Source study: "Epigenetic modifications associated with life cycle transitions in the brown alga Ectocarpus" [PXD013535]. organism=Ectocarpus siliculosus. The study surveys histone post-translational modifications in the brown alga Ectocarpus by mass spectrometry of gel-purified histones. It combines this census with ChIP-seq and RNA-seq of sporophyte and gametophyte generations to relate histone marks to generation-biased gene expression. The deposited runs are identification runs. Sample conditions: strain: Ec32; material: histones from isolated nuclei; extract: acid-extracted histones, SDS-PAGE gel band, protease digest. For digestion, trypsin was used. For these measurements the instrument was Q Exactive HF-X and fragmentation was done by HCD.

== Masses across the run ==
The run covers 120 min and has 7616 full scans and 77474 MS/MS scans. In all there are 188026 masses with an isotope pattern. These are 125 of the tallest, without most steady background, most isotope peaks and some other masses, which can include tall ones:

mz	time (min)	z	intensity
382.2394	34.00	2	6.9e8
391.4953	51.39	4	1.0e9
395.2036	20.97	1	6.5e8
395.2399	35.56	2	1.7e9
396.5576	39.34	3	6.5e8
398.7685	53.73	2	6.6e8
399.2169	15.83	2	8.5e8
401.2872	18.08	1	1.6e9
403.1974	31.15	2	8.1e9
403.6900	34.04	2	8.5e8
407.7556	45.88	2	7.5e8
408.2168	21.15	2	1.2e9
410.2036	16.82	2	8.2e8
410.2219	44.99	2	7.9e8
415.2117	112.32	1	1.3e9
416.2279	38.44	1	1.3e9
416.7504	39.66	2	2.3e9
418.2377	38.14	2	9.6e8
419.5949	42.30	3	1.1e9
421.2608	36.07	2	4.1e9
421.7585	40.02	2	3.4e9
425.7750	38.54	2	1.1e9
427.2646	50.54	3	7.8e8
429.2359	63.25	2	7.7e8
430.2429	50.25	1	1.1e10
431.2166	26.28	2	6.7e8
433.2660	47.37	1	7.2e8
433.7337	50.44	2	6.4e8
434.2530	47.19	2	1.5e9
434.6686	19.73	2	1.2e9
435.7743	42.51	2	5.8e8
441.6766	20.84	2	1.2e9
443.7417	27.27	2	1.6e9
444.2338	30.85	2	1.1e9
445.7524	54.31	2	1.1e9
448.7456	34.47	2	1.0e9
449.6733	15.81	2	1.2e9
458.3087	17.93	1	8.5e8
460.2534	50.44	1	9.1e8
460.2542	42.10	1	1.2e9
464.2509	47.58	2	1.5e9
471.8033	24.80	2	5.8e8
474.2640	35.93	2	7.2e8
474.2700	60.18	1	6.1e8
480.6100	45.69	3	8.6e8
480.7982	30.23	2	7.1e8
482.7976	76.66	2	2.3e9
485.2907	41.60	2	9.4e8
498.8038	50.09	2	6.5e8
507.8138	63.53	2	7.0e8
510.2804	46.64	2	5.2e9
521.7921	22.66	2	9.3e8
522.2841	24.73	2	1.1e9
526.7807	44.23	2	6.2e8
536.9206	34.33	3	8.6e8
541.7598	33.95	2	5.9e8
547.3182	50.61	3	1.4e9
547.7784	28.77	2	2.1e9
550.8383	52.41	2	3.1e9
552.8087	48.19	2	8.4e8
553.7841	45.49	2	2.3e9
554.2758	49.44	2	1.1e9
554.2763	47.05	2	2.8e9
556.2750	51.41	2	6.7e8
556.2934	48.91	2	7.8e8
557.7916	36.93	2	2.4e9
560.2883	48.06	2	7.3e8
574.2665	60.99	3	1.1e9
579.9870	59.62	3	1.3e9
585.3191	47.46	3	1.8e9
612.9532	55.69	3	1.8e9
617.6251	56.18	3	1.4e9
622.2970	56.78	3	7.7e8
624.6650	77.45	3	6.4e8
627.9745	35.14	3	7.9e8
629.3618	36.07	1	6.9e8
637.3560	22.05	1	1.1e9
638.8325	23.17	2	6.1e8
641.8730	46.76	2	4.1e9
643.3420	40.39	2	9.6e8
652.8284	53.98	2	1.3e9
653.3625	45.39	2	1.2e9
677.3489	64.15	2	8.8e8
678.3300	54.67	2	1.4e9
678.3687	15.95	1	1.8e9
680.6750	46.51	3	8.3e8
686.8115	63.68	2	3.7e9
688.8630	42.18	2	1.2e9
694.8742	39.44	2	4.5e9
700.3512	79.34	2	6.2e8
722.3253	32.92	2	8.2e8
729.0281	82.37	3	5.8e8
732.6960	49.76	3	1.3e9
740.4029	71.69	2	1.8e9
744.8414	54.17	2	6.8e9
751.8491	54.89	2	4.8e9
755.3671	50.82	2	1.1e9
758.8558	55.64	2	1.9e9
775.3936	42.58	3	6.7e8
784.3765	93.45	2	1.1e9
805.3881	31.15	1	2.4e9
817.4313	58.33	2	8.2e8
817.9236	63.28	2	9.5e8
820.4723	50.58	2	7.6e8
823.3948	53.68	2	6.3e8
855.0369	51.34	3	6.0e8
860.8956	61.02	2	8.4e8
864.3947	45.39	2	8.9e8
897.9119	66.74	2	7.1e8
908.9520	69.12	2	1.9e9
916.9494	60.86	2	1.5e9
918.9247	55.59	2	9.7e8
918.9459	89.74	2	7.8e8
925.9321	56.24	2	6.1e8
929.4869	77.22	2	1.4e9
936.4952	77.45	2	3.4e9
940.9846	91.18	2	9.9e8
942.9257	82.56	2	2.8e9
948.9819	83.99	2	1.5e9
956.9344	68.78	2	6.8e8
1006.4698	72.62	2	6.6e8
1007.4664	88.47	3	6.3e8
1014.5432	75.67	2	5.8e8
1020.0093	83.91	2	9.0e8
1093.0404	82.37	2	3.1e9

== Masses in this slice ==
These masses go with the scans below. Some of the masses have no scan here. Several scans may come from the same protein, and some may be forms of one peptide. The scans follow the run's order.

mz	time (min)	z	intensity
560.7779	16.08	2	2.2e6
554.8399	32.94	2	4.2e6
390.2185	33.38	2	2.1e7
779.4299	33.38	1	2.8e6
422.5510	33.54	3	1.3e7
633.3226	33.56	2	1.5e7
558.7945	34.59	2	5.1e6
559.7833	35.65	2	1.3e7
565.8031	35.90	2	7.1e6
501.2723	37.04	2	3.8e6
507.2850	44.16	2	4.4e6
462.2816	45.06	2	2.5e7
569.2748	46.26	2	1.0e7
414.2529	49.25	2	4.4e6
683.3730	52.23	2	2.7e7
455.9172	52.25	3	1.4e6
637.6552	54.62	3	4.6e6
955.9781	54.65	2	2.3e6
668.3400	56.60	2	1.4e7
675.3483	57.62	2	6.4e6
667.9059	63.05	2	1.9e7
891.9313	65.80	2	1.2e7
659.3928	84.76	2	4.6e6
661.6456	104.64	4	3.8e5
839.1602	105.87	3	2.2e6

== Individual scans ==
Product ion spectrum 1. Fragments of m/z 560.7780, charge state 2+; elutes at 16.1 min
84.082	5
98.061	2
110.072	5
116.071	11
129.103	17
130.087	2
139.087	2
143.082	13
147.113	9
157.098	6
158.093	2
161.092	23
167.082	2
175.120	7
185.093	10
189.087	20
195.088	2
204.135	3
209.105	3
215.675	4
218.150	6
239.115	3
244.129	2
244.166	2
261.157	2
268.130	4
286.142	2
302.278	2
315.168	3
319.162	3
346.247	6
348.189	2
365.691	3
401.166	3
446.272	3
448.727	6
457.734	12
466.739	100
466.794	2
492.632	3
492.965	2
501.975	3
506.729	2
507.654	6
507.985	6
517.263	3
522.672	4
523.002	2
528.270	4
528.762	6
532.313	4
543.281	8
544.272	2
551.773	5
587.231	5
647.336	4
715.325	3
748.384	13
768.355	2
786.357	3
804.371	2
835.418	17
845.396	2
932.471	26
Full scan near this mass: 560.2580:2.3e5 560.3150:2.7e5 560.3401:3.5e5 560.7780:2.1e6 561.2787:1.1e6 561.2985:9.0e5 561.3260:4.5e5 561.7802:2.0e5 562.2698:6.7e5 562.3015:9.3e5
Rank 1: STPSTDADKAK 99%
Protein: Uncharacterized protein (Esi_0017_0120, D7FML9)
Peak labels: 84.08 = imm(K-NH3), 129.10 = y1-H2O, 130.09 = y1-NH3, 147.11 = y1, 157.10 = int. PS-CO, 161.09 = a2, 167.08 = int. PS-H2O, 185.09 = int. PS, 189.09 = b2, 218.15 = y2, 244.13 = int. DK, 268.13 = b3-H2O, 286.14 = b3, 315.17 = y6-H2O^2+, 346.25 = y3, 365.69 = y7-H2O^2+, 401.17 = int. PSTD, 457.73 = y9-H2O^2+, 466.74 = y9^2+, 517.26 = y10^2+, 532.31 = y5, 551.77 = precursor-H2O^2+, 587.23 = int. PSTDAD, 647.34 = y6, 748.38 = y7, 835.42 = y8, 932.47 = y9

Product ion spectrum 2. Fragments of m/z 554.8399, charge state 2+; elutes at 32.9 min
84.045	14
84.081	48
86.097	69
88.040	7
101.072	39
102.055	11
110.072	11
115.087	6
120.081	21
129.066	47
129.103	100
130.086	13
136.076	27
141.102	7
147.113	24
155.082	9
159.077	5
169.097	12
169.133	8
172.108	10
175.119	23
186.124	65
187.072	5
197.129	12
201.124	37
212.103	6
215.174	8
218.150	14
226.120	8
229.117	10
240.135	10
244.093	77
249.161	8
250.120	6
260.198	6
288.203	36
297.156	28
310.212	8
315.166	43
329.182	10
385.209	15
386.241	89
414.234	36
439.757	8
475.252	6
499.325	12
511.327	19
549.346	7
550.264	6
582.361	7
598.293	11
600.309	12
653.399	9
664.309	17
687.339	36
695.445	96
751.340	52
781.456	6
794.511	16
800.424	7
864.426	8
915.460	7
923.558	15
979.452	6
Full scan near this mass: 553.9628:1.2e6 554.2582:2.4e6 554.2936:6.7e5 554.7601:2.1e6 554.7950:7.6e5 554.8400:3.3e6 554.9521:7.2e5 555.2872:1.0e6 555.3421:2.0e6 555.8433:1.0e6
Rank 1: GKEVPVLPAAK 99%
Protein: Uncharacterized protein (Esi_0017_0120, D7FML9)
Peak labels: 84.05 = imm(E-H2O), 84.08 = imm(K-NH3), 86.10 = imm(L/I), 102.06 = imm(E), 129.10 = y1-H2O, 130.09 = y1-NH3, 147.11 = y1, 169.10 = b2-NH3, 169.13 = int. VP-CO, 186.12 = b2, 197.13 = int. VP, 201.12 = y2-NH3, 218.15 = y2, 229.12 = int. EV, 240.14 = int. PAA, 297.16 = b3-H2O, 310.21 = int. PVL, 315.17 = b3, 386.24 = y4, 414.23 = b4, 499.33 = y5, 695.45 = y7, 794.51 = y8, 923.56 = y9

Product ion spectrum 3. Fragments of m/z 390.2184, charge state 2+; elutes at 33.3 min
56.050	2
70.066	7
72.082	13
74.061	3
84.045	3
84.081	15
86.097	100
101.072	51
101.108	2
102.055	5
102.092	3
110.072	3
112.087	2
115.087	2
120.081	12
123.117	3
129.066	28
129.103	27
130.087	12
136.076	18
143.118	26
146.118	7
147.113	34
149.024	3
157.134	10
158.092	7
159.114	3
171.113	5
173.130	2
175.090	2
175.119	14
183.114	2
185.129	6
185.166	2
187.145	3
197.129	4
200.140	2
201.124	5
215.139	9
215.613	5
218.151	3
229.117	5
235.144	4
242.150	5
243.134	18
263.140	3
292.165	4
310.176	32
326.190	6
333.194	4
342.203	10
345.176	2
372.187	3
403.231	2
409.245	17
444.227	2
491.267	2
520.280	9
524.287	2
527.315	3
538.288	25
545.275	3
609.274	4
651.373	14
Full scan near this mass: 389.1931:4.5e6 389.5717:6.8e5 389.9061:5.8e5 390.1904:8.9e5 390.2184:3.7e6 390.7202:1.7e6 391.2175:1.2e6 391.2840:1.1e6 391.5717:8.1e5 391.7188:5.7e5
Rank 1: GALEVYK 98%
Protein: Uncharacterized protein (Esi_0017_0120, D7FML9)
Peak labels: 72.08 = imm(V), 84.05 = imm(E-H2O), 84.08 = imm(K-NH3), 86.10 = imm(L/I), 101.07 = a2, 101.11 = imm(K), 102.06 = imm(E), 129.07 = b2, 129.10 = y1-H2O, 130.09 = y1-NH3, 136.08 = imm(Y), 147.11 = y1, 157.13 = int. AL-CO, 185.13 = int. AL, 201.12 = int. EV-CO, 215.14 = int. LE-CO, 229.12 = int. EV, 235.14 = int. VY-CO, 242.15 = b3, 243.13 = int. LE, 263.14 = int. VY, 292.17 = y2-H2O, 310.18 = y2, 326.19 = y5^2+, 342.20 = int. LEV, 409.25 = y3, 520.28 = y4-H2O, 538.29 = y4, 651.37 = y5

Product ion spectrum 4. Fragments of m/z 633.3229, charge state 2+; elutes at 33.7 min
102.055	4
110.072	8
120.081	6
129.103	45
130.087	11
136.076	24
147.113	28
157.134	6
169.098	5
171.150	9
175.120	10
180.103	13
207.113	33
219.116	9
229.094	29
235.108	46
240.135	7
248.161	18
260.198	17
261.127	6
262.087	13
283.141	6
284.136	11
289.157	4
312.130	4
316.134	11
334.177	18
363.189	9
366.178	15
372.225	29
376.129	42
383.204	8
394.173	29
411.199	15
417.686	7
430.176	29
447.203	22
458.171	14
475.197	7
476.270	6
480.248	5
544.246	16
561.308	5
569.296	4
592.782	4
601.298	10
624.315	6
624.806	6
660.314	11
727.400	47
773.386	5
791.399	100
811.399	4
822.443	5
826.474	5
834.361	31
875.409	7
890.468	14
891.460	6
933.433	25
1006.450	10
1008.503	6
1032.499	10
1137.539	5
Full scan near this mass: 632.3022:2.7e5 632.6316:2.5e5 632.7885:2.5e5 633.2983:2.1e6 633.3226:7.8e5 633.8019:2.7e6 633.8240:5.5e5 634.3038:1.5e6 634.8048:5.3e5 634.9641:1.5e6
Rank 1: KEGEGGGLYDLK 90%
Protein: Uncharacterized protein (Esi_0017_0120, D7FML9)
Peak labels: 102.06 = imm(E), 129.10 = y1-H2O, 130.09 = y1-NH3, 136.08 = imm(Y), 147.11 = y1, 240.14 = b2-H2O, 260.20 = y2, 624.32 = precursor-H2O^2+, 624.81 = precursor-NH3^2+, 822.44 = y8, 1006.45 = b10, 1008.50 = y10, 1137.54 = y11
Likely co-fragmented peptide: GGNM[Oxidation]VPAM[Oxidation]IDTK (2+, m/z 633.30): 229.09 = b3, 248.16 = y2, 363.19 = y3, 376.13 = b4, 475.20 = b5, 476.27 = y4, 791.40 = y7, 890.47 = y8

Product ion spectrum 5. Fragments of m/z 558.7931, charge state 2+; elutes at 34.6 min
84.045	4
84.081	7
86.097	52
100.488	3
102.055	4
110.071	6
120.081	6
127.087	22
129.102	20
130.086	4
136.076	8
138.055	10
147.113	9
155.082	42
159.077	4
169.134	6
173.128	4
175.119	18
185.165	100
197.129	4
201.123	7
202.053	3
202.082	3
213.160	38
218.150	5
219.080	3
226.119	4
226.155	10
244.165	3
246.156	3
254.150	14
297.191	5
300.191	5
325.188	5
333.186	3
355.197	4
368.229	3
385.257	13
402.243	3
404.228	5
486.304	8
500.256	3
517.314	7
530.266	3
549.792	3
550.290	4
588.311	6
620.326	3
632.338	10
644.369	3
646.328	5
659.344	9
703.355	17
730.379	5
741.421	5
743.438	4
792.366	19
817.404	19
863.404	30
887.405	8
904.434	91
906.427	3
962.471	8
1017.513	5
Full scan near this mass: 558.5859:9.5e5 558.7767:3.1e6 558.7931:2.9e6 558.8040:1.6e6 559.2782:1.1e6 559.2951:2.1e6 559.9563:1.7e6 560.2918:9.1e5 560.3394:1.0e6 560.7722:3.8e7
Rank 1: VLSNGC[Carbamidomethyl]TPLR 99%
Protein: Uncharacterized protein (Esi_0017_0120, D7FML9)
Peak labels: 86.10 = imm(L/I), 173.13 = int. LS-CO, 175.12 = y1, 185.17 = a2, 201.12 = int. LS, 202.08 = int. SN, 213.16 = b2, 300.19 = b3, 368.23 = y3-NH3, 385.26 = y3, 486.30 = y4, 500.26 = y9-H2O^2+, 549.79 = precursor-H2O^2+, 550.29 = precursor-NH3^2+, 646.33 = y5, 703.36 = y6, 817.40 = y7, 887.41 = y8-NH3, 904.43 = y8, 1017.51 = y9
Likely co-fragmented peptide: GPVAC[Carbamidomethyl]DIAASR (2+, m/z 558.78): 155.08 = b2, 254.15 = b3, 325.19 = b4, 333.19 = y3, 404.23 = y4, 632.34 = y6, 792.37 = y7, 863.40 = y8, 962.47 = y9

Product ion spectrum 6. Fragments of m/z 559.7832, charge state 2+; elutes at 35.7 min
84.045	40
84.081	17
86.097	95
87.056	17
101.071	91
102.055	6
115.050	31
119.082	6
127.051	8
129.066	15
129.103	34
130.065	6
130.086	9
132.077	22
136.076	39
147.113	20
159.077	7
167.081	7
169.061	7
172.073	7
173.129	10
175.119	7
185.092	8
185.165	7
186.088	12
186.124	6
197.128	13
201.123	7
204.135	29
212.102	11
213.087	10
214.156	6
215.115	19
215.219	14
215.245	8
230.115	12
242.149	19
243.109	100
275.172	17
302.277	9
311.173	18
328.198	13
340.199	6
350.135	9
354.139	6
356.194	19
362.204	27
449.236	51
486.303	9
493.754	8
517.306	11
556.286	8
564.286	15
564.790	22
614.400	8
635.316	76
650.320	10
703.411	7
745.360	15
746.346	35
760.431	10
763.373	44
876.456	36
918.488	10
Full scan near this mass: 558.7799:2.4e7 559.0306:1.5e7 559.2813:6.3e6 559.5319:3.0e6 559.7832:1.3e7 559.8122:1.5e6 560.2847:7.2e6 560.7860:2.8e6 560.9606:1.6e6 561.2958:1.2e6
Rank 1: GGQLQWSSAGK 99%
Protein: Uncharacterized protein (Esi_0017_0120, D7FML9)
Peak labels: 84.05 = imm(Q-NH3), 84.08 = imm(K-NH3), 86.10 = imm(L/I), 87.06 = a2, 101.07 = imm(Q), 115.05 = b2, 129.07 = int. AG, 129.10 = y1-H2O, 130.09 = y1-NH3, 147.11 = y1, 159.08 = int. SA, 186.09 = int. GQ, 186.12 = y2-H2O, 204.14 = y2, 214.16 = int. QL-CO, 215.12 = a3, 242.15 = int. QL, 243.11 = b3, 275.17 = y3, 328.20 = a4, 356.19 = b4, 362.20 = y4, 449.24 = y5, 493.75 = y9-H2O^2+, 556.29 = int. QLQW, 635.32 = y6, 745.36 = y7-H2O, 746.35 = y7-NH3, 763.37 = y7, 876.46 = y8

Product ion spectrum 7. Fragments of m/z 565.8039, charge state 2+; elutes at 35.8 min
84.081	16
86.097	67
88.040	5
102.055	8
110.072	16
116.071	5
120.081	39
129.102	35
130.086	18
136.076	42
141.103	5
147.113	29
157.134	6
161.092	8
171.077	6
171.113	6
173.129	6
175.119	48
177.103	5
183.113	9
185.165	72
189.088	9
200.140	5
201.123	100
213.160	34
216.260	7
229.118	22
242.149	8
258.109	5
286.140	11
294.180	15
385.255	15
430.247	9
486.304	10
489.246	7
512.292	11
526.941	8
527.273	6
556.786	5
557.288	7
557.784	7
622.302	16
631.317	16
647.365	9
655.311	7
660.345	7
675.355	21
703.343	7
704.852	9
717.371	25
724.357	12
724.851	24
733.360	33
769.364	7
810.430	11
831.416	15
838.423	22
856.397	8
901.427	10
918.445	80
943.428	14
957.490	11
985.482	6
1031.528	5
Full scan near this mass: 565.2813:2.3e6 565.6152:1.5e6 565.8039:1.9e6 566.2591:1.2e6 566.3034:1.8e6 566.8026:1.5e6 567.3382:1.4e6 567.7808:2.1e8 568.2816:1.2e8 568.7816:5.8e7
Relative to scan 5, the neutral mass is about 14.02 Da heavier. The peaks in common include scan 5's b2, y1, y3 and y4. Moved by the same mass: scan 5's y5 to 660.35, y6 to 717.37, y7 to 831.42, y8 to 918.45, y9 to 1031.53.
Rank 1: VLSNGC[Propionamide]TPLR 90%
Protein: Uncharacterized protein (Esi_0017_0120, D7FML9)
Peak labels: 86.10 = imm(L/I), 175.12 = y1, 185.17 = a2, 213.16 = b2, 385.26 = y3, 486.30 = y4, 557.29 = precursor-NH3^2+, 660.35 = y5, 717.37 = y6, 831.42 = y7, 901.43 = y8-NH3, 918.45 = y8, 1031.53 = y9

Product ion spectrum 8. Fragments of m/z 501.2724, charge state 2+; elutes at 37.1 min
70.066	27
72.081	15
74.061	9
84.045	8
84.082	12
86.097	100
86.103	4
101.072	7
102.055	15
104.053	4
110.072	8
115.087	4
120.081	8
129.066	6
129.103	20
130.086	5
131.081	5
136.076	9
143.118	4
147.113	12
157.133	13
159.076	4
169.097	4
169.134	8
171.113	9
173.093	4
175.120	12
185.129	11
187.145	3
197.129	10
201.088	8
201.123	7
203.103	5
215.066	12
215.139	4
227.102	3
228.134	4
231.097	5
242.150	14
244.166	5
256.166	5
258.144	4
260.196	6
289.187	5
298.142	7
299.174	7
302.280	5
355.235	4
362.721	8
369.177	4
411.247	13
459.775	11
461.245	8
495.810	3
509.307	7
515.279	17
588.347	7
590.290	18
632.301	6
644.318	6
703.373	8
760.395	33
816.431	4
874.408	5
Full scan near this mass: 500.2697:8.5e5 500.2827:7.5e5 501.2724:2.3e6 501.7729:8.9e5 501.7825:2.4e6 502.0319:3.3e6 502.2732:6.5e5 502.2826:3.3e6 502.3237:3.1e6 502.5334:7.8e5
Rank 1: GALGLENATR 99%
Protein: Uncharacterized protein (Esi_0017_0120, D7FML9)
Peak labels: 74.06 = imm(T), 84.05 = imm(E-H2O), 86.10 = imm(L/I), 101.07 = a2, 102.06 = imm(E), 129.07 = b2, 175.12 = y1, 242.15 = b3, 299.17 = b4, 355.24 = int. ALGL, 461.25 = y4, 590.29 = y5, 703.37 = y6, 760.40 = y7

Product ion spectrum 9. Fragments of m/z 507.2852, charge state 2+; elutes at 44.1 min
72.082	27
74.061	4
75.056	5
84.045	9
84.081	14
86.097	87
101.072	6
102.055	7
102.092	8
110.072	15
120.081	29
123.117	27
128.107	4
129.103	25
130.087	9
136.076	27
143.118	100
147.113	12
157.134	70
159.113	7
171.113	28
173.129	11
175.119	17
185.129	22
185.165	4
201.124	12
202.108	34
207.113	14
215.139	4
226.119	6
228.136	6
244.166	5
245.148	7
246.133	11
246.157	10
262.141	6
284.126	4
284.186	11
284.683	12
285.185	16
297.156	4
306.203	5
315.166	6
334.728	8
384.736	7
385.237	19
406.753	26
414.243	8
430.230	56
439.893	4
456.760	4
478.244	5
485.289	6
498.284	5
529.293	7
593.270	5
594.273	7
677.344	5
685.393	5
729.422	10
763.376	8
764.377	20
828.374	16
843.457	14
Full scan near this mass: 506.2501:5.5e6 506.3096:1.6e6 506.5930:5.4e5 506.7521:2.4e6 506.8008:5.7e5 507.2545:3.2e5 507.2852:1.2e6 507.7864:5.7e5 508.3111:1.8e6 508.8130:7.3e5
Rank 1: GIGGSLVPADK 99%
Protein: Uncharacterized protein (Esi_0017_0120, D7FML9)
Peak labels: 72.08 = imm(V), 84.08 = imm(K-NH3), 86.10 = imm(L/I), 129.10 = y1-H2O, 130.09 = y1-NH3, 143.12 = a2, 147.11 = y1, 171.11 = b2, 228.14 = b3, 262.14 = y2, 284.13 = int. PAD, 315.17 = y3-H2O, 430.23 = y4, 498.28 = precursor-H2O^2+, 529.29 = y5, 729.42 = y7, 843.46 = y9

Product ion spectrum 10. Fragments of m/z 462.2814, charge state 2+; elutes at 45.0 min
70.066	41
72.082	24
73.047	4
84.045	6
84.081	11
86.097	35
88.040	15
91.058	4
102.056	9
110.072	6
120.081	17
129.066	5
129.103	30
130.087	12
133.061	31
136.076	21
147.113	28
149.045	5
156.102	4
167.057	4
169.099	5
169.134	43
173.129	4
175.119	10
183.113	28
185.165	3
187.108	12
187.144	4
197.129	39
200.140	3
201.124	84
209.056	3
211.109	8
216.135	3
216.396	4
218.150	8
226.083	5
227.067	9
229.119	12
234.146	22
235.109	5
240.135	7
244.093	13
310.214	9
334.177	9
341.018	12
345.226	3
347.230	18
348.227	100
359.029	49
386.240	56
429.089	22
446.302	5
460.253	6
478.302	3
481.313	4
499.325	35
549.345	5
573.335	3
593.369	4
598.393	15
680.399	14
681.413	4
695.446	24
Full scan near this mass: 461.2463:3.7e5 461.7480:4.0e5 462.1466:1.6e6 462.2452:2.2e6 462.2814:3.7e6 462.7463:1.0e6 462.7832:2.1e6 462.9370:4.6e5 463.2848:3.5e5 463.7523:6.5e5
Relative to scan 2, this peptide measures about 185.12 Da lighter. The peaks in common include scan 2's y1, y2, y4, y5 and y7. Moved by the same mass: scan 2's b4 to 229.12 (b2 here).
Rank 1: EVPVLPAAK 99%
Protein: Uncharacterized protein (Esi_0017_0120, D7FML9)
Peak labels: 70.07 = imm(P), 72.08 = imm(V), 84.05 = imm(E-H2O), 84.08 = imm(K-NH3), 86.10 = imm(L/I), 102.06 = a1, 129.10 = y1-H2O, 130.09 = y1-NH3, 147.11 = y1, 169.10 = int. PA, 169.13 = int. VP-CO, 197.13 = int. VP, 200.14 = y2-H2O, 201.12 = a2, 211.11 = b2-H2O, 218.15 = y2, 229.12 = b2, 240.14 = int. PAA, 310.21 = int. PVL, 348.23 = y7^2+, 386.24 = y4, 478.30 = int. PVLPA, 499.33 = y5, 598.39 = y6, 695.45 = y7

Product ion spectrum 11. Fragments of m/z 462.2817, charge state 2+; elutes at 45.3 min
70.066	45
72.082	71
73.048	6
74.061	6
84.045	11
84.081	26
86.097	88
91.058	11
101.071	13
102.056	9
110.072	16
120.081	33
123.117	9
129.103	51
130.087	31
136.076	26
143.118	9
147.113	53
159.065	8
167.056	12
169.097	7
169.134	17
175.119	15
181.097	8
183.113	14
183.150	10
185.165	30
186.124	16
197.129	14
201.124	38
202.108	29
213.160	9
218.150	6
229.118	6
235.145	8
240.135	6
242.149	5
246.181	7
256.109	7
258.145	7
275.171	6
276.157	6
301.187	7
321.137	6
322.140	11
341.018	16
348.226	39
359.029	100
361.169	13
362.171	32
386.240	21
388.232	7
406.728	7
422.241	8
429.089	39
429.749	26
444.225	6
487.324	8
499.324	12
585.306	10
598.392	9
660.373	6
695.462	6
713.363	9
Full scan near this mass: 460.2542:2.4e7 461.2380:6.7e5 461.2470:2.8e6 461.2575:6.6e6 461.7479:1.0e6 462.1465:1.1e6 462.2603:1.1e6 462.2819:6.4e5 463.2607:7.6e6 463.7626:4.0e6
Same precursor as scan 10 and at about the same time. Recurring here: scan 10's b2, y1, y2, y4, y5, y6 and y7^2+.
Rank 1: EVPVLPAAK 99%
Protein: Uncharacterized protein (Esi_0017_0120, D7FML9)
Peak labels: 70.07 = imm(P), 72.08 = imm(V), 84.05 = imm(E-H2O), 84.08 = imm(K-NH3), 86.10 = imm(L/I), 102.06 = a1, 129.10 = y1-H2O, 130.09 = y1-NH3, 147.11 = y1, 201.12 = a2, 218.15 = y2, 229.12 = b2, 240.14 = int. PAA, 348.23 = y7^2+, 386.24 = y4, 499.32 = y5, 598.39 = y6
Likely co-fragmented peptide: VLQYFGAK (2+, m/z 463.26): 213.16 = b2, 275.17 = y3, 422.24 = y4, 585.31 = y5, 713.36 = y6

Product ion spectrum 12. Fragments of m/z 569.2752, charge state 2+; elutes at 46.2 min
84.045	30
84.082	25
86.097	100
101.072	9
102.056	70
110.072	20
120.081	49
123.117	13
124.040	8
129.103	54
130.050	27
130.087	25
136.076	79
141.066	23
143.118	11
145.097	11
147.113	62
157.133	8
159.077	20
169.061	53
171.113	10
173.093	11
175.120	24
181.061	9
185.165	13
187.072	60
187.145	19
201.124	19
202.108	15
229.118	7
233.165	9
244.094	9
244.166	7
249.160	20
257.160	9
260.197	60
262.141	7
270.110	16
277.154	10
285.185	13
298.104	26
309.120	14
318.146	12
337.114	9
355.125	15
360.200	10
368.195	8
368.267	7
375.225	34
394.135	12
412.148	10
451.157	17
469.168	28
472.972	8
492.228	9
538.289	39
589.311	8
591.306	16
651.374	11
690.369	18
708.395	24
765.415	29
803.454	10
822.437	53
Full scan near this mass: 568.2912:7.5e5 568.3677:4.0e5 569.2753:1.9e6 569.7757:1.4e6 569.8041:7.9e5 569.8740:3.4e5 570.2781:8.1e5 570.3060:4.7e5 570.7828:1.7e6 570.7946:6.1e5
Compared with scan 4, this peptide measures about 128.10 Da lighter. The peaks in common include that scan's y1, y2 and y8.
Rank 1: EGEGGGLYDLK 99%
Protein: Uncharacterized protein (Esi_0017_0120, D7FML9)
Peak labels: 84.05 = imm(E-H2O), 84.08 = imm(K-NH3), 86.10 = imm(L/I), 102.06 = a1, 129.10 = y1-H2O, 130.09 = y1-NH3, 136.08 = imm(Y), 143.12 = int. GL-CO, 147.11 = y1, 159.08 = a2, 169.06 = b2-H2O, 171.11 = int. GL, 187.07 = b2, 201.12 = int. DL-CO, 229.12 = int. DL, 244.09 = int. GEG, 249.16 = int. LY-CO, 260.20 = y2, 277.15 = int. LY, 298.10 = b3-H2O, 355.13 = b4-H2O, 375.23 = y3, 412.15 = b5-H2O, 469.17 = b6-H2O, 538.29 = y4, 651.37 = y5, 708.40 = y6, 765.42 = y7, 822.44 = y8

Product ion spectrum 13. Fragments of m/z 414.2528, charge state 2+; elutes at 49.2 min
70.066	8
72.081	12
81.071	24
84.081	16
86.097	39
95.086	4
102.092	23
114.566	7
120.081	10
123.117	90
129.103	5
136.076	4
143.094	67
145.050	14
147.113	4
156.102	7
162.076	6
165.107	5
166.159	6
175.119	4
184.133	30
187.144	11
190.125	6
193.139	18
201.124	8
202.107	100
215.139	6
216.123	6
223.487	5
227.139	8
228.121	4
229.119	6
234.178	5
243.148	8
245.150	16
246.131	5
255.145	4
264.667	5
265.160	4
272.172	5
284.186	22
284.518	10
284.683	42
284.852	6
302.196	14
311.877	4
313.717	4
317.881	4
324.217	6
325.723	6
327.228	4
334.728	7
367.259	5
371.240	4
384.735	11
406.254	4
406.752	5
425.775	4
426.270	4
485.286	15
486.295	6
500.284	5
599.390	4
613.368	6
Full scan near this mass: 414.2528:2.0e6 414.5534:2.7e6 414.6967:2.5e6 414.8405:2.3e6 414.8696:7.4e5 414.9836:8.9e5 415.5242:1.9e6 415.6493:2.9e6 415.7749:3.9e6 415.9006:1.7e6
Rank 1: ITIEVPR 75%
Protein: Uncharacterized protein (Esi_0017_0120, D7FML9), if the peptide is right
Peak labels: 70.07 = imm(P), 72.08 = imm(V), 86.10 = imm(L/I), 175.12 = y1, 187.14 = a2, 215.14 = b2, 255.15 = y2-NH3, 272.17 = y2, 371.24 = y3, 500.28 = y4, 613.37 = y5

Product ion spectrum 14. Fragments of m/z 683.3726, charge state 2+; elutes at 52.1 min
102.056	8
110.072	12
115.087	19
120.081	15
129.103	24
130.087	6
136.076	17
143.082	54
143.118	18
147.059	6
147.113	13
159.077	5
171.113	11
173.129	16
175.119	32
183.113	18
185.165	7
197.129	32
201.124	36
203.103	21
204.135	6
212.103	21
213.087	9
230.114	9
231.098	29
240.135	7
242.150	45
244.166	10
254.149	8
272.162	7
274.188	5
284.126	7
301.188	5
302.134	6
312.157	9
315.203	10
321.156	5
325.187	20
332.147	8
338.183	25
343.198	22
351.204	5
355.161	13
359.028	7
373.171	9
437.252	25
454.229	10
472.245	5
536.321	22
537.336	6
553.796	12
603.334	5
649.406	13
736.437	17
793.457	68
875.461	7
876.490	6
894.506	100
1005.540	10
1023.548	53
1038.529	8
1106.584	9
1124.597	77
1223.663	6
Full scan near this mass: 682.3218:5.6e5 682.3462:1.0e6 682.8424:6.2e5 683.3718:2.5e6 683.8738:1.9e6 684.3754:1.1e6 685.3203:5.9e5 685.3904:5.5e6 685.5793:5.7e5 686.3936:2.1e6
Rank 1: AAVTETGSLVVYR 99%
Protein: Uncharacterized protein (Esi_0017_0120, D7FML9)
Peak labels: 102.06 = imm(E), 115.09 = a2, 136.08 = imm(Y), 143.08 = b2, 143.12 = int. AV-CO, 159.08 = int. TG, 171.11 = int. AV, 173.13 = int. VT-CO, 175.12 = y1, 183.11 = int. VT-H2O, 201.12 = int. VT, 203.10 = int. TE-CO, 213.09 = int. TE-H2O, 231.10 = int. TE, 242.15 = b3, 254.15 = int. AVT-H2O, 272.16 = int. AVT, 315.20 = a4, 321.16 = y2-NH3, 325.19 = b4-H2O, 332.15 = int. TET, 338.18 = y2, 343.20 = b4, 437.25 = y3, 454.23 = b5-H2O, 472.25 = b5, 536.32 = y4, 553.80 = y10-H2O^2+, 603.33 = y11-H2O^2+, 649.41 = y5, 736.44 = y6, 793.46 = y7, 876.49 = y8-H2O, 894.51 = y8, 1005.54 = y9-H2O, 1023.55 = y9, 1106.58 = y10-H2O, 1124.60 = y10, 1223.66 = y11

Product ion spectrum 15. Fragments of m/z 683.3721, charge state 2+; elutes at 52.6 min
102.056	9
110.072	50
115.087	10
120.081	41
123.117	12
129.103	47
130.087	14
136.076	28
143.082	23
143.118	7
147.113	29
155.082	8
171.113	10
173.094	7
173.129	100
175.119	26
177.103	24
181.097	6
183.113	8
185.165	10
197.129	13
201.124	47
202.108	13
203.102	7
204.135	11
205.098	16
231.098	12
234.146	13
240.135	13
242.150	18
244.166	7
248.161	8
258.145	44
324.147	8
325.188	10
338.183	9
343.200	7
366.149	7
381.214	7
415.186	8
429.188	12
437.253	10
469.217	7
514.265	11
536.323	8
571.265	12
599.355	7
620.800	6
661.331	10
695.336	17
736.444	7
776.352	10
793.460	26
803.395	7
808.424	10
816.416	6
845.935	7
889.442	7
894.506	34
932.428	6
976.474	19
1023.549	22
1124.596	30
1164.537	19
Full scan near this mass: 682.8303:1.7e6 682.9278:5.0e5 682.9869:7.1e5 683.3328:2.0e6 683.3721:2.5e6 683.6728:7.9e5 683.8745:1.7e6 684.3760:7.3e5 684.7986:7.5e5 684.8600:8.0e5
Same precursor as scan 14 and at about the same time. The peaks in common include scan 14's y2, y3, y4, y6, y7, y8, y9 and y10.
Rank 1: AAVTETGSLVVYR 99%
Protein: Uncharacterized protein (Esi_0017_0120, D7FML9)
Peak labels: 102.06 = imm(E), 115.09 = a2, 136.08 = imm(Y), 143.08 = b2, 175.12 = y1, 242.15 = b3, 325.19 = b4-H2O, 338.18 = y2, 343.20 = b4, 437.25 = y3, 536.32 = y4, 736.44 = y6, 793.46 = y7, 894.51 = y8, 1023.55 = y9, 1124.60 = y10
Likely co-fragmented peptide: SLGMSLDFHETK (2+, m/z 682.83): 147.11 = y1, 201.12 = b2, 248.16 = y2, 258.15 = b3, 514.27 = y4, 661.33 = y5, 889.44 = y7, 976.47 = y8, 1164.54 = y10

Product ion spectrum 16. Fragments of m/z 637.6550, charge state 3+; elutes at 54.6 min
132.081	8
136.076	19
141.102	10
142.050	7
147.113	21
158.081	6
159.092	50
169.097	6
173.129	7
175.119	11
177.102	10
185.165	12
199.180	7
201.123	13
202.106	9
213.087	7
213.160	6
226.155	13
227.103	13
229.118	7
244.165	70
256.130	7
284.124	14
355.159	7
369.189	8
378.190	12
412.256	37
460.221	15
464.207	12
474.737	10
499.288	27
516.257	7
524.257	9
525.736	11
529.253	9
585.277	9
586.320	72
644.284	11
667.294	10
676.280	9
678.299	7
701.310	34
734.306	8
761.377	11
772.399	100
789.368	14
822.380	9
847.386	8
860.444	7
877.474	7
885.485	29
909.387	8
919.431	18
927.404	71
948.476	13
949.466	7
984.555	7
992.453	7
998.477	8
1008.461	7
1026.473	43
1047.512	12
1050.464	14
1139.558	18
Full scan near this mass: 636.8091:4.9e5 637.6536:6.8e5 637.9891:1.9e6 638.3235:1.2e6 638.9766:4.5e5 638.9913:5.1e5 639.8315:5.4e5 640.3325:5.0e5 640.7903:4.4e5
Rank 1: KVEGDDGPEVLWSSPAPK 99%
Protein: Uncharacterized protein (Esi_0017_0120, D7FML9)
Peak labels: 141.10 = int. PA-CO, 147.11 = y1, 159.09 = imm(W), 169.10 = int. PA, 185.17 = int. VL-CO, 201.12 = int. VE-CO, 213.16 = int. VL, 226.16 = y2-H2O, 227.10 = int. PE, 229.12 = int. VE, 244.17 = y2, 256.13 = b5-H2O^2+, 284.12 = int. GPE, 378.19 = y7-NH3^2+, 412.26 = y4, 464.21 = b9^2+, 499.29 = y5, 586.32 = y6, 644.28 = b6, 701.31 = b7, 772.40 = y7, 885.49 = y8, 909.39 = b9-H2O, 927.40 = b9, 984.56 = y9, 998.48 = a10, 1008.46 = b10-H2O, 1026.47 = b10, 1139.56 = b11

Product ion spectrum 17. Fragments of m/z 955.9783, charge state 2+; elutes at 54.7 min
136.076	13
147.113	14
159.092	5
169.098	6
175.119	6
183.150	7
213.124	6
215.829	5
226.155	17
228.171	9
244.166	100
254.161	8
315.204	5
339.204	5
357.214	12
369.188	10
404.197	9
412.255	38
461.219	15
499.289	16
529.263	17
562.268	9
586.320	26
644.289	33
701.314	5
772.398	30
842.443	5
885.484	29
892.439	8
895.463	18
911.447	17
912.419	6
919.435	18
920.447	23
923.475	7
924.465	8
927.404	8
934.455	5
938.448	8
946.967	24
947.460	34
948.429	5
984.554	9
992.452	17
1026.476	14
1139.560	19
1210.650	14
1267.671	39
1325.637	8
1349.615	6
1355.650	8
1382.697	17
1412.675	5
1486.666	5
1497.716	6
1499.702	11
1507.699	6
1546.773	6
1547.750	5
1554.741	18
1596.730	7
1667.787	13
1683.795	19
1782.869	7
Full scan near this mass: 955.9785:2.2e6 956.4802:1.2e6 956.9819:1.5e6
Same neutral mass as scan 16, at another charge and at about the same time. The peaks in common include scan 16's y1, y2, y4, y5, y6, y7, y8 and y9.
Rank 1: KVEGDDGPEVLWSSPAPK 99%
Protein: Uncharacterized protein (Esi_0017_0120, D7FML9)
Peak labels: 147.11 = y1, 159.09 = imm(W), 169.10 = int. PA, 226.16 = y2-H2O, 228.17 = b2, 244.17 = y2, 315.20 = y3, 339.20 = b3-H2O, 357.21 = b3, 412.26 = y4, 499.29 = y5, 529.26 = b5, 586.32 = y6, 644.29 = b6, 701.31 = b7, 772.40 = y7, 885.48 = y8, 927.40 = b9, 946.97 = precursor-H2O^2+, 947.46 = precursor-NH3^2+, 984.55 = y9, 1026.48 = b10, 1139.56 = b11, 1210.65 = y11, 1267.67 = y12, 1325.64 = b12, 1382.70 = y13, 1412.68 = b13, 1497.72 = y14, 1499.70 = b14, 1554.74 = y15, 1667.79 = b16, 1683.80 = y16, 1782.87 = y17

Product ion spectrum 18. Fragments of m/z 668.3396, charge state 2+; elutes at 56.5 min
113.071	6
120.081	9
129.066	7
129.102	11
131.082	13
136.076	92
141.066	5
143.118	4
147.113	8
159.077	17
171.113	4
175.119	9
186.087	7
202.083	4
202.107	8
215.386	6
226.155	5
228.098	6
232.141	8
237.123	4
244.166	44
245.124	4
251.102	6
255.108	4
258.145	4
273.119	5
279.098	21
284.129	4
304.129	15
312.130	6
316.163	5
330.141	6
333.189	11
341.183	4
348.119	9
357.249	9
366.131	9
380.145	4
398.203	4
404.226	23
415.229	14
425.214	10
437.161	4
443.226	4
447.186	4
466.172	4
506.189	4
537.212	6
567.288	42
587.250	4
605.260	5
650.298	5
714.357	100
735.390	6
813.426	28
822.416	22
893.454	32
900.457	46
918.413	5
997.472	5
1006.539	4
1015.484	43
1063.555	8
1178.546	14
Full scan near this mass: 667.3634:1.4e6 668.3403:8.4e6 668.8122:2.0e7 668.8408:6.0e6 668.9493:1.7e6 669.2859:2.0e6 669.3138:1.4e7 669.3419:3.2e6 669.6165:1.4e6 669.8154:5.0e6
Rank 1: AGGSGLASC[Carbamidomethyl]AFLPK 99%
Protein: Uncharacterized protein (Esi_0017_0120, D7FML9)
Peak labels: 120.08 = imm(F), 129.07 = b2, 129.10 = y1-H2O, 147.11 = y1, 186.09 = b3, 202.08 = int. GGS, 226.16 = y2-H2O, 244.17 = y2, 245.12 = a4, 255.11 = b4-H2O, 258.15 = int. SGL, 273.12 = b4, 312.13 = b5-H2O, 330.14 = b5, 357.25 = y3, 415.23 = a6, 425.21 = b6-H2O, 443.23 = b6, 466.17 = int. SC[Carbamidomethyl]AF, 567.29 = y11-NH3^2+, 735.39 = y6, 822.42 = y7, 893.45 = y8, 1006.54 = y9, 1063.56 = y10
Likely co-fragmented peptide: GTYDSVFYATGR (2+, m/z 668.81): 159.08 = b2, 175.12 = y1, 232.14 = y2, 333.19 = y3, 404.23 = y4, 714.36 = y6, 813.43 = y7, 900.46 = y8, 1015.48 = y9, 1178.55 = y10

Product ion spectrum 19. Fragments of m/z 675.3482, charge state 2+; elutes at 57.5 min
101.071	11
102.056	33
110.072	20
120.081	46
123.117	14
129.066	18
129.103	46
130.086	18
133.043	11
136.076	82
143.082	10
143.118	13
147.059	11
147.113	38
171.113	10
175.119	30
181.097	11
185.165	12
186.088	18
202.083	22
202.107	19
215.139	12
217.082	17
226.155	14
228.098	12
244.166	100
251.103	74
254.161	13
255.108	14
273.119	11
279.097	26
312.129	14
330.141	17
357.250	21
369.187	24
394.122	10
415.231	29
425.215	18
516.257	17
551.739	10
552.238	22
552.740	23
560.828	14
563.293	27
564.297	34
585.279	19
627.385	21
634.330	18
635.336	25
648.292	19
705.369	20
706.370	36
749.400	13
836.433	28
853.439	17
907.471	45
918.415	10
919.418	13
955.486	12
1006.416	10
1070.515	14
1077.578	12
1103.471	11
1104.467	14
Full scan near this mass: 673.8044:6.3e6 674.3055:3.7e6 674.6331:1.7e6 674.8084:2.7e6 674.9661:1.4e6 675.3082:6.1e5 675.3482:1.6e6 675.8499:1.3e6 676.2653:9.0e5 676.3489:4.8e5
Against scan 18, the neutral mass is about 14.02 Da heavier. The peaks in common include scan 18's b2, b3, b4, b5, y1, y2 and y3. Moved by the same mass: scan 18's y6 to 749.40, y7 to 836.43, y8 to 907.47, y10 to 1077.58.
Rank 1: AGGSGLASC[Propionamide]AFLPK 70%
Protein: Uncharacterized protein (Esi_0017_0120, D7FML9), if the peptide is right
Peak labels: 101.07 = a2, 120.08 = imm(F), 129.07 = b2, 129.10 = y1-H2O, 130.09 = y1-NH3, 147.11 = y1, 186.09 = b3, 202.08 = int. GGS, 226.16 = y2-H2O, 244.17 = y2, 255.11 = b4-H2O, 273.12 = b4, 312.13 = b5-H2O, 330.14 = b5, 357.25 = y3, 425.22 = b6-H2O, 749.40 = y6, 836.43 = y7, 907.47 = y8, 1077.58 = y10

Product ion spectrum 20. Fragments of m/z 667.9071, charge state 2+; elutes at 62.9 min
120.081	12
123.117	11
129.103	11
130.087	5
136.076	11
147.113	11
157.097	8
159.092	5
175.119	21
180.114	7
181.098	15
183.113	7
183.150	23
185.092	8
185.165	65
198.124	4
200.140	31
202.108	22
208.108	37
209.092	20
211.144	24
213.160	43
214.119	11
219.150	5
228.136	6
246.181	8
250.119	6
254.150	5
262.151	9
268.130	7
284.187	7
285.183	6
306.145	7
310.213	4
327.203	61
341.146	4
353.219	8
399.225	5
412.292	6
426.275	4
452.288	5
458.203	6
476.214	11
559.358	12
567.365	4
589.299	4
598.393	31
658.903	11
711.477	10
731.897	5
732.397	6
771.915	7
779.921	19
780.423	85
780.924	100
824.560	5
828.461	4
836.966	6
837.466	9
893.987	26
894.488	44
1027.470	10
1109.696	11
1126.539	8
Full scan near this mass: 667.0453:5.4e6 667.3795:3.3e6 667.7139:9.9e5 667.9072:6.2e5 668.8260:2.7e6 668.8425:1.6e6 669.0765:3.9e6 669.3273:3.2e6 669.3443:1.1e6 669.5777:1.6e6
Rank 1: QPPSTIIPGVVVK 99%
Protein: Uncharacterized protein (Esi_0017_0120, D7FML9)
Peak labels: 129.10 = y1-H2O, 130.09 = y1-NH3, 147.11 = y1, 198.12 = a2, 208.11 = b2-H2O, 209.09 = b2-NH3, 246.18 = y2, 306.15 = b3-NH3, 598.39 = y6, 658.90 = precursor-H2O^2+, 711.48 = y7, 824.56 = y8, 1109.70 = y11

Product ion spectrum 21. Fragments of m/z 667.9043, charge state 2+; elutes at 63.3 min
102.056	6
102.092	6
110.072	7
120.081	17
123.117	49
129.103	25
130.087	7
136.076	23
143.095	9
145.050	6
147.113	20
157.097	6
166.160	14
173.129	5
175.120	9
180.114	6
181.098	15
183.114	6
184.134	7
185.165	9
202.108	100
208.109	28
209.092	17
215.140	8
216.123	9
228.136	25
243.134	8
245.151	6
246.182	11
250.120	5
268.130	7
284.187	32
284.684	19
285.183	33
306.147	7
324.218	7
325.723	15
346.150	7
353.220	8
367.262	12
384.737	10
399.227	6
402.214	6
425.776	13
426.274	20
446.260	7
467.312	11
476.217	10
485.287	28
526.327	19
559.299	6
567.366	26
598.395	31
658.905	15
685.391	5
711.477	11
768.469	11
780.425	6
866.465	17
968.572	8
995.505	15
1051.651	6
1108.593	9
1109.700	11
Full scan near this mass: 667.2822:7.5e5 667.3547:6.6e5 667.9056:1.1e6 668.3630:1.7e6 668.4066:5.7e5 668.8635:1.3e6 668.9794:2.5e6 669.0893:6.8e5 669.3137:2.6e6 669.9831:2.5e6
Same precursor as scan 20 and at about the same time. Recurring here: scan 20's y1, y2, y6, y7 and y11.
Rank 1: QPPSTIIPGVVVK 90%
Protein: Uncharacterized protein (Esi_0017_0120, D7FML9)
Peak labels: 129.10 = y1-H2O, 130.09 = y1-NH3, 147.11 = y1, 208.11 = b2-H2O, 209.09 = b2-NH3, 246.18 = y2, 306.15 = b3-NH3, 598.40 = y6, 658.91 = precursor-H2O^2+, 711.48 = y7, 1109.70 = y11

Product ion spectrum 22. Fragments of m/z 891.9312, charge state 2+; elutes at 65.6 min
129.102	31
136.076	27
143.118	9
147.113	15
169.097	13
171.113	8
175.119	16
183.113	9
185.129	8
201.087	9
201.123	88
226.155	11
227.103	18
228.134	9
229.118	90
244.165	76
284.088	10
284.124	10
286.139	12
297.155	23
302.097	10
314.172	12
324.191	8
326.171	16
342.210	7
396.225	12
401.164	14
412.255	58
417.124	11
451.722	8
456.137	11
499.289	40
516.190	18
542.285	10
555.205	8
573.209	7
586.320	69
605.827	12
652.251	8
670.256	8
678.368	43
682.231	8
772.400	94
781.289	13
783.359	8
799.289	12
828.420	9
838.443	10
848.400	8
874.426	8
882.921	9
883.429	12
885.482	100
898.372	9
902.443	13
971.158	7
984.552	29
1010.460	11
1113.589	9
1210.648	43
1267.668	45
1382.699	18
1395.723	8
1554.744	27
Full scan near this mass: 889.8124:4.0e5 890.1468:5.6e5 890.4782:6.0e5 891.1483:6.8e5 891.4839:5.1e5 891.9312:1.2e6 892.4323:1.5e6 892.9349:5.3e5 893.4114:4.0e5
Against scan 17, the neutral mass is about 128.09 Da lighter. Recurring here: scan 17's y6, y7, y8, y9, y11, y12, y13 and y15. Shifted by that mass: scan 17's b3 to 229.12 (b2 here), b5 to 401.16 (b4 here), b6 to 516.19 (b5 here), b7 to 573.21 (b6 here), b10 to 898.37 (b9 here).
Rank 1: VEGDDGPEVLWSSPAPK 99%
Protein: Uncharacterized protein (Esi_0017_0120, D7FML9)
Peak labels: 129.10 = y1-H2O, 147.11 = y1, 169.10 = int. PA, 201.12 = a2, 226.16 = y2-H2O, 227.10 = int. PE, 229.12 = b2, 244.17 = y2, 284.09 = int. EGD-H2O, 284.12 = int. GPE, 286.14 = b3, 302.10 = int. EGD, 326.17 = int. PEV, 401.16 = b4, 412.26 = y4, 417.12 = int. EGDD, 499.29 = y5, 516.19 = b5, 555.21 = b6-H2O, 573.21 = b6, 586.32 = y6, 605.83 = y11^2+, 652.25 = b7-H2O, 772.40 = y7, 882.92 = precursor-H2O^2+, 883.43 = precursor-H2O^2+ isotope, 885.48 = y8, 898.37 = b9, 984.55 = y9, 1113.59 = y10, 1210.65 = y11, 1267.67 = y12, 1382.70 = y13, 1554.74 = y15

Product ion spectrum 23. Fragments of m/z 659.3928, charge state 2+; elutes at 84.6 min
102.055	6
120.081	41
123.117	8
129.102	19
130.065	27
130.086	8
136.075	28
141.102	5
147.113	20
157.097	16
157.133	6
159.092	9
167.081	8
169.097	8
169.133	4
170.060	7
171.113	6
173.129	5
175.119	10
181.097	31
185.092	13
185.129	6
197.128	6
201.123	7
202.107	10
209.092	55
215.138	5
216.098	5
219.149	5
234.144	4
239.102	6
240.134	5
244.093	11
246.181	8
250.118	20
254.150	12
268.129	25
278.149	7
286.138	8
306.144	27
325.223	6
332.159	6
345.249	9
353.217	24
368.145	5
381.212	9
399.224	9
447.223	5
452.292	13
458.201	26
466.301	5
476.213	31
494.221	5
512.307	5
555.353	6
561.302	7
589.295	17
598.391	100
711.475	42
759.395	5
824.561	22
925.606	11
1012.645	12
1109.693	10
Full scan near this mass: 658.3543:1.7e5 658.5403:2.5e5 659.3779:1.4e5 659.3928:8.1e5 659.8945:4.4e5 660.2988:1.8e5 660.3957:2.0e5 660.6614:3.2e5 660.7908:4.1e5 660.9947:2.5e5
Against scan 21, the neutral mass is about 17.02 Da lighter. Recurring here: scan 21's y1, y2, y6, y7 and y11.
Rank 1: [Gln->pyro-Glu]-QPPSTIIPGVVVK 99%
Protein: Uncharacterized protein (Esi_0017_0120, D7FML9)
Peak labels: 129.10 = y1-H2O, 130.09 = y1-NH3, 147.11 = y1, 157.10 = int. GV, 167.08 = int. PS-H2O, 181.10 = a2, 185.09 = int. PS, 197.13 = int. TI-H2O, 209.09 = b2, 215.14 = int. TI, 246.18 = y2, 254.15 = int. PGV, 268.13 = int. PST-H2O, 278.15 = a3, 286.14 = int. PST, 306.14 = b3, 345.25 = y3, 353.22 = int. PGVV, 399.22 = int. PSTI, 476.21 = b5-H2O, 494.22 = b5, 512.31 = int. PSTII, 555.35 = y11^2+, 589.30 = b6-H2O, 598.39 = y6, 711.48 = y7, 824.56 = y8, 925.61 = y9, 1012.65 = y10, 1109.69 = y11

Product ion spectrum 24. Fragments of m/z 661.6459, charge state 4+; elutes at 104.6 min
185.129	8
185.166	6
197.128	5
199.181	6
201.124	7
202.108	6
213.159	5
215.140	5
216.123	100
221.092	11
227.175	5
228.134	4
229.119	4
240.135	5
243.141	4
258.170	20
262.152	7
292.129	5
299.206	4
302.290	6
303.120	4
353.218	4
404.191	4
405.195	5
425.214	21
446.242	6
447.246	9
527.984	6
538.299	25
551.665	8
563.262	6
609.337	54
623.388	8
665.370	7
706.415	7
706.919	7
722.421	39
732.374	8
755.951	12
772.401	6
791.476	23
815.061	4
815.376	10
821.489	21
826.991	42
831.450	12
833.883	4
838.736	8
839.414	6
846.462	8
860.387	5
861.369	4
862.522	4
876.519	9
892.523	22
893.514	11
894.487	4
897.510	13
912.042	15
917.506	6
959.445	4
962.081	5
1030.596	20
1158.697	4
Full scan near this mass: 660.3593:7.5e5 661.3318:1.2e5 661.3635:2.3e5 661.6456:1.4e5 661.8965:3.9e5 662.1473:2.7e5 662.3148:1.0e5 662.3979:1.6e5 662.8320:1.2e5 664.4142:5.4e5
Rank 1: KIQSFLEALKPVGVAAVAVLALYSR 99%
Protein: Uncharacterized protein (Esi_0017_0120, D7FML9)
Peak labels: 185.13 = int. AL, 185.17 = int. VL-CO, 197.13 = int. PV, 213.16 = int. VL, 228.13 = int. GVA, 262.15 = y2, 353.22 = b3-NH3, 425.21 = y3, 527.98 = b15^3+, 538.30 = y4, 551.67 = b16^3+, 609.34 = y5, 706.42 = b13^2+, 706.92 = b13^2+ isotope, 722.42 = y6, 755.95 = b14^2+, 791.48 = b15^2+, 821.49 = y7, 826.99 = b16^2+, 846.46 = b7, 876.52 = b17^2+, 892.52 = y8, 912.04 = b18^2+, 917.51 = b8, 1030.60 = b9, 1158.70 = b10

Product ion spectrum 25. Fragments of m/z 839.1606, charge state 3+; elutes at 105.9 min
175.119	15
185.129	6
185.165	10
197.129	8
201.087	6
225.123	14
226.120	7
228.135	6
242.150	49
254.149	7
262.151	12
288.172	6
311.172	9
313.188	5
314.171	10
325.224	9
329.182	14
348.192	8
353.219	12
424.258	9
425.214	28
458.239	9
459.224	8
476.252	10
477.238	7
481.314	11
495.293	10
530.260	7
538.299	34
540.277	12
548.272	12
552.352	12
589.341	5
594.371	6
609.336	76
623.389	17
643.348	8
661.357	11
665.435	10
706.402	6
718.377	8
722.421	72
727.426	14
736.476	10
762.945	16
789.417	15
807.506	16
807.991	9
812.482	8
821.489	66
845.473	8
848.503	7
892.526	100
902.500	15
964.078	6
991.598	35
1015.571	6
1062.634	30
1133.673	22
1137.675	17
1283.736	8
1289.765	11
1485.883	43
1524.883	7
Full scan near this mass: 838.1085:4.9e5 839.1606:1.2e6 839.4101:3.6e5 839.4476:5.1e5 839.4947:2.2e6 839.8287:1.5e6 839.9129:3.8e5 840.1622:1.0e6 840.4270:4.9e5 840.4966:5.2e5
Relative to scan 24, the neutral mass is about 128.09 Da lighter. Recurring here: that scan's y2, y3, y4, y5, y6, y7 and y8. Moved by the same mass, divided by the ion's charge: that scan's b7 to 718.38 (b6 here), b8 to 789.42 (b7 here), b9 to 902.50 (b8 here), b15^2+ to 727.43 (b14^2+ here), b16^2+ to 762.95 (b15^2+ here).
Rank 1: IQSFLEALKPVGVAAVAVLALYSR 99%
Protein: Uncharacterized protein (Esi_0017_0120, D7FML9)
Peak labels: 175.12 = y1, 185.13 = int. AL, 197.13 = int. PV, 201.09 = int. EA, 225.12 = b2-NH3, 228.14 = int. GVA, 242.15 = b2, 254.15 = int. PVG, 262.15 = y2, 311.17 = b3-H2O, 313.19 = int. AAVA, 314.17 = int. LEA, 325.22 = int. KPV, 329.18 = b3, 348.19 = int. SFL, 353.22 = int. PVGV, 424.26 = int. PVGVA, 425.21 = y3, 458.24 = b4-H2O, 459.22 = b4-NH3, 476.25 = b4, 477.24 = int. SFLE, 495.29 = int. PVGVAA, 538.30 = y4, 589.34 = b5, 609.34 = y5, 718.38 = b6, 722.42 = y6, 727.43 = b14^2+, 762.95 = b15^2+, 789.42 = b7, 812.48 = b16^2+, 821.49 = y7, 892.53 = y8, 902.50 = b8, 964.08 = y19^2+, 991.60 = y9, 1062.63 = y10, 1133.67 = y11, 1137.68 = y22^2+, 1283.74 = b12, 1289.77 = y13, 1485.88 = y15, 1524.88 = b15

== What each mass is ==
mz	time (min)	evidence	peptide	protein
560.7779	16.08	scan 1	STPSTDADKAK	Uncharacterized protein (D7FML9)
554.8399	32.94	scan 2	GKEVPVLPAAK	Uncharacterized protein (D7FML9)
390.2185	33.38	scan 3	GALEVYK	Uncharacterized protein (D7FML9)
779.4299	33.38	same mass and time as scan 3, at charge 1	GALEVYK	Uncharacterized protein (D7FML9)
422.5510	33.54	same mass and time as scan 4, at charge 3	KEGEGGGLYDLK	Uncharacterized protein (D7FML9)
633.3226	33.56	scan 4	KEGEGGGLYDLK	Uncharacterized protein (D7FML9)
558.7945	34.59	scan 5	VLSNGC[Carbamidomethyl]TPLR	Uncharacterized protein (D7FML9)
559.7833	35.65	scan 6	GGQLQWSSAGK	Uncharacterized protein (D7FML9)
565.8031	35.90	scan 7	VLSNGC[Propionamide]TPLR	Uncharacterized protein (D7FML9)
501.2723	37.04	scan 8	GALGLENATR	Uncharacterized protein (D7FML9)
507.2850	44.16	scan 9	GIGGSLVPADK	Uncharacterized protein (D7FML9)
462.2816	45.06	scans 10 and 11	EVPVLPAAK	Uncharacterized protein (D7FML9)
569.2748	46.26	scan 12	EGEGGGLYDLK	Uncharacterized protein (D7FML9)
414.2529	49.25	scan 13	ITIEVPR (uncertain)	Uncharacterized protein (D7FML9), if the peptide is right
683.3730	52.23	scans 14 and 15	AAVTETGSLVVYR	Uncharacterized protein (D7FML9)
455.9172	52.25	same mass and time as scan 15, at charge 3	AAVTETGSLVVYR	Uncharacterized protein (D7FML9)
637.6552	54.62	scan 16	KVEGDDGPEVLWSSPAPK	Uncharacterized protein (D7FML9)
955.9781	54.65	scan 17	KVEGDDGPEVLWSSPAPK	Uncharacterized protein (D7FML9)
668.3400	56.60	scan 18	AGGSGLASC[Carbamidomethyl]AFLPK	Uncharacterized protein (D7FML9)
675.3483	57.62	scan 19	AGGSGLASC[Propionamide]AFLPK (uncertain)	Uncharacterized protein (D7FML9), if the peptide is right
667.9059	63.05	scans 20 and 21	QPPSTIIPGVVVK	Uncharacterized protein (D7FML9)
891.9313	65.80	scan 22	VEGDDGPEVLWSSPAPK	Uncharacterized protein (D7FML9)
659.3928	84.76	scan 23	[Gln->pyro-Glu]-QPPSTIIPGVVVK	Uncharacterized protein (D7FML9)
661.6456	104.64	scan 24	KIQSFLEALKPVGVAAVAVLALYSR	Uncharacterized protein (D7FML9)
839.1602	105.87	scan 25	IQSFLEALKPVGVAAVAVLALYSR	Uncharacterized protein (D7FML9)

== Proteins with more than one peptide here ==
- Scans 1, 2, 3, 4, 5, 6, 7, 8, 9, 10, 11, 12, 14, 15, 16, 17, 18, 20, 21, 22, 23, 24 and 25: 17 peptides of Uncharacterized protein (Esi_0017_0120, D7FML9). These scans cover residues 88-98, 137-146, 199-209, 225-236, 240-325, 327-344 and 397-414 of its 414 residues. Scans 13 and 19 may belong here too.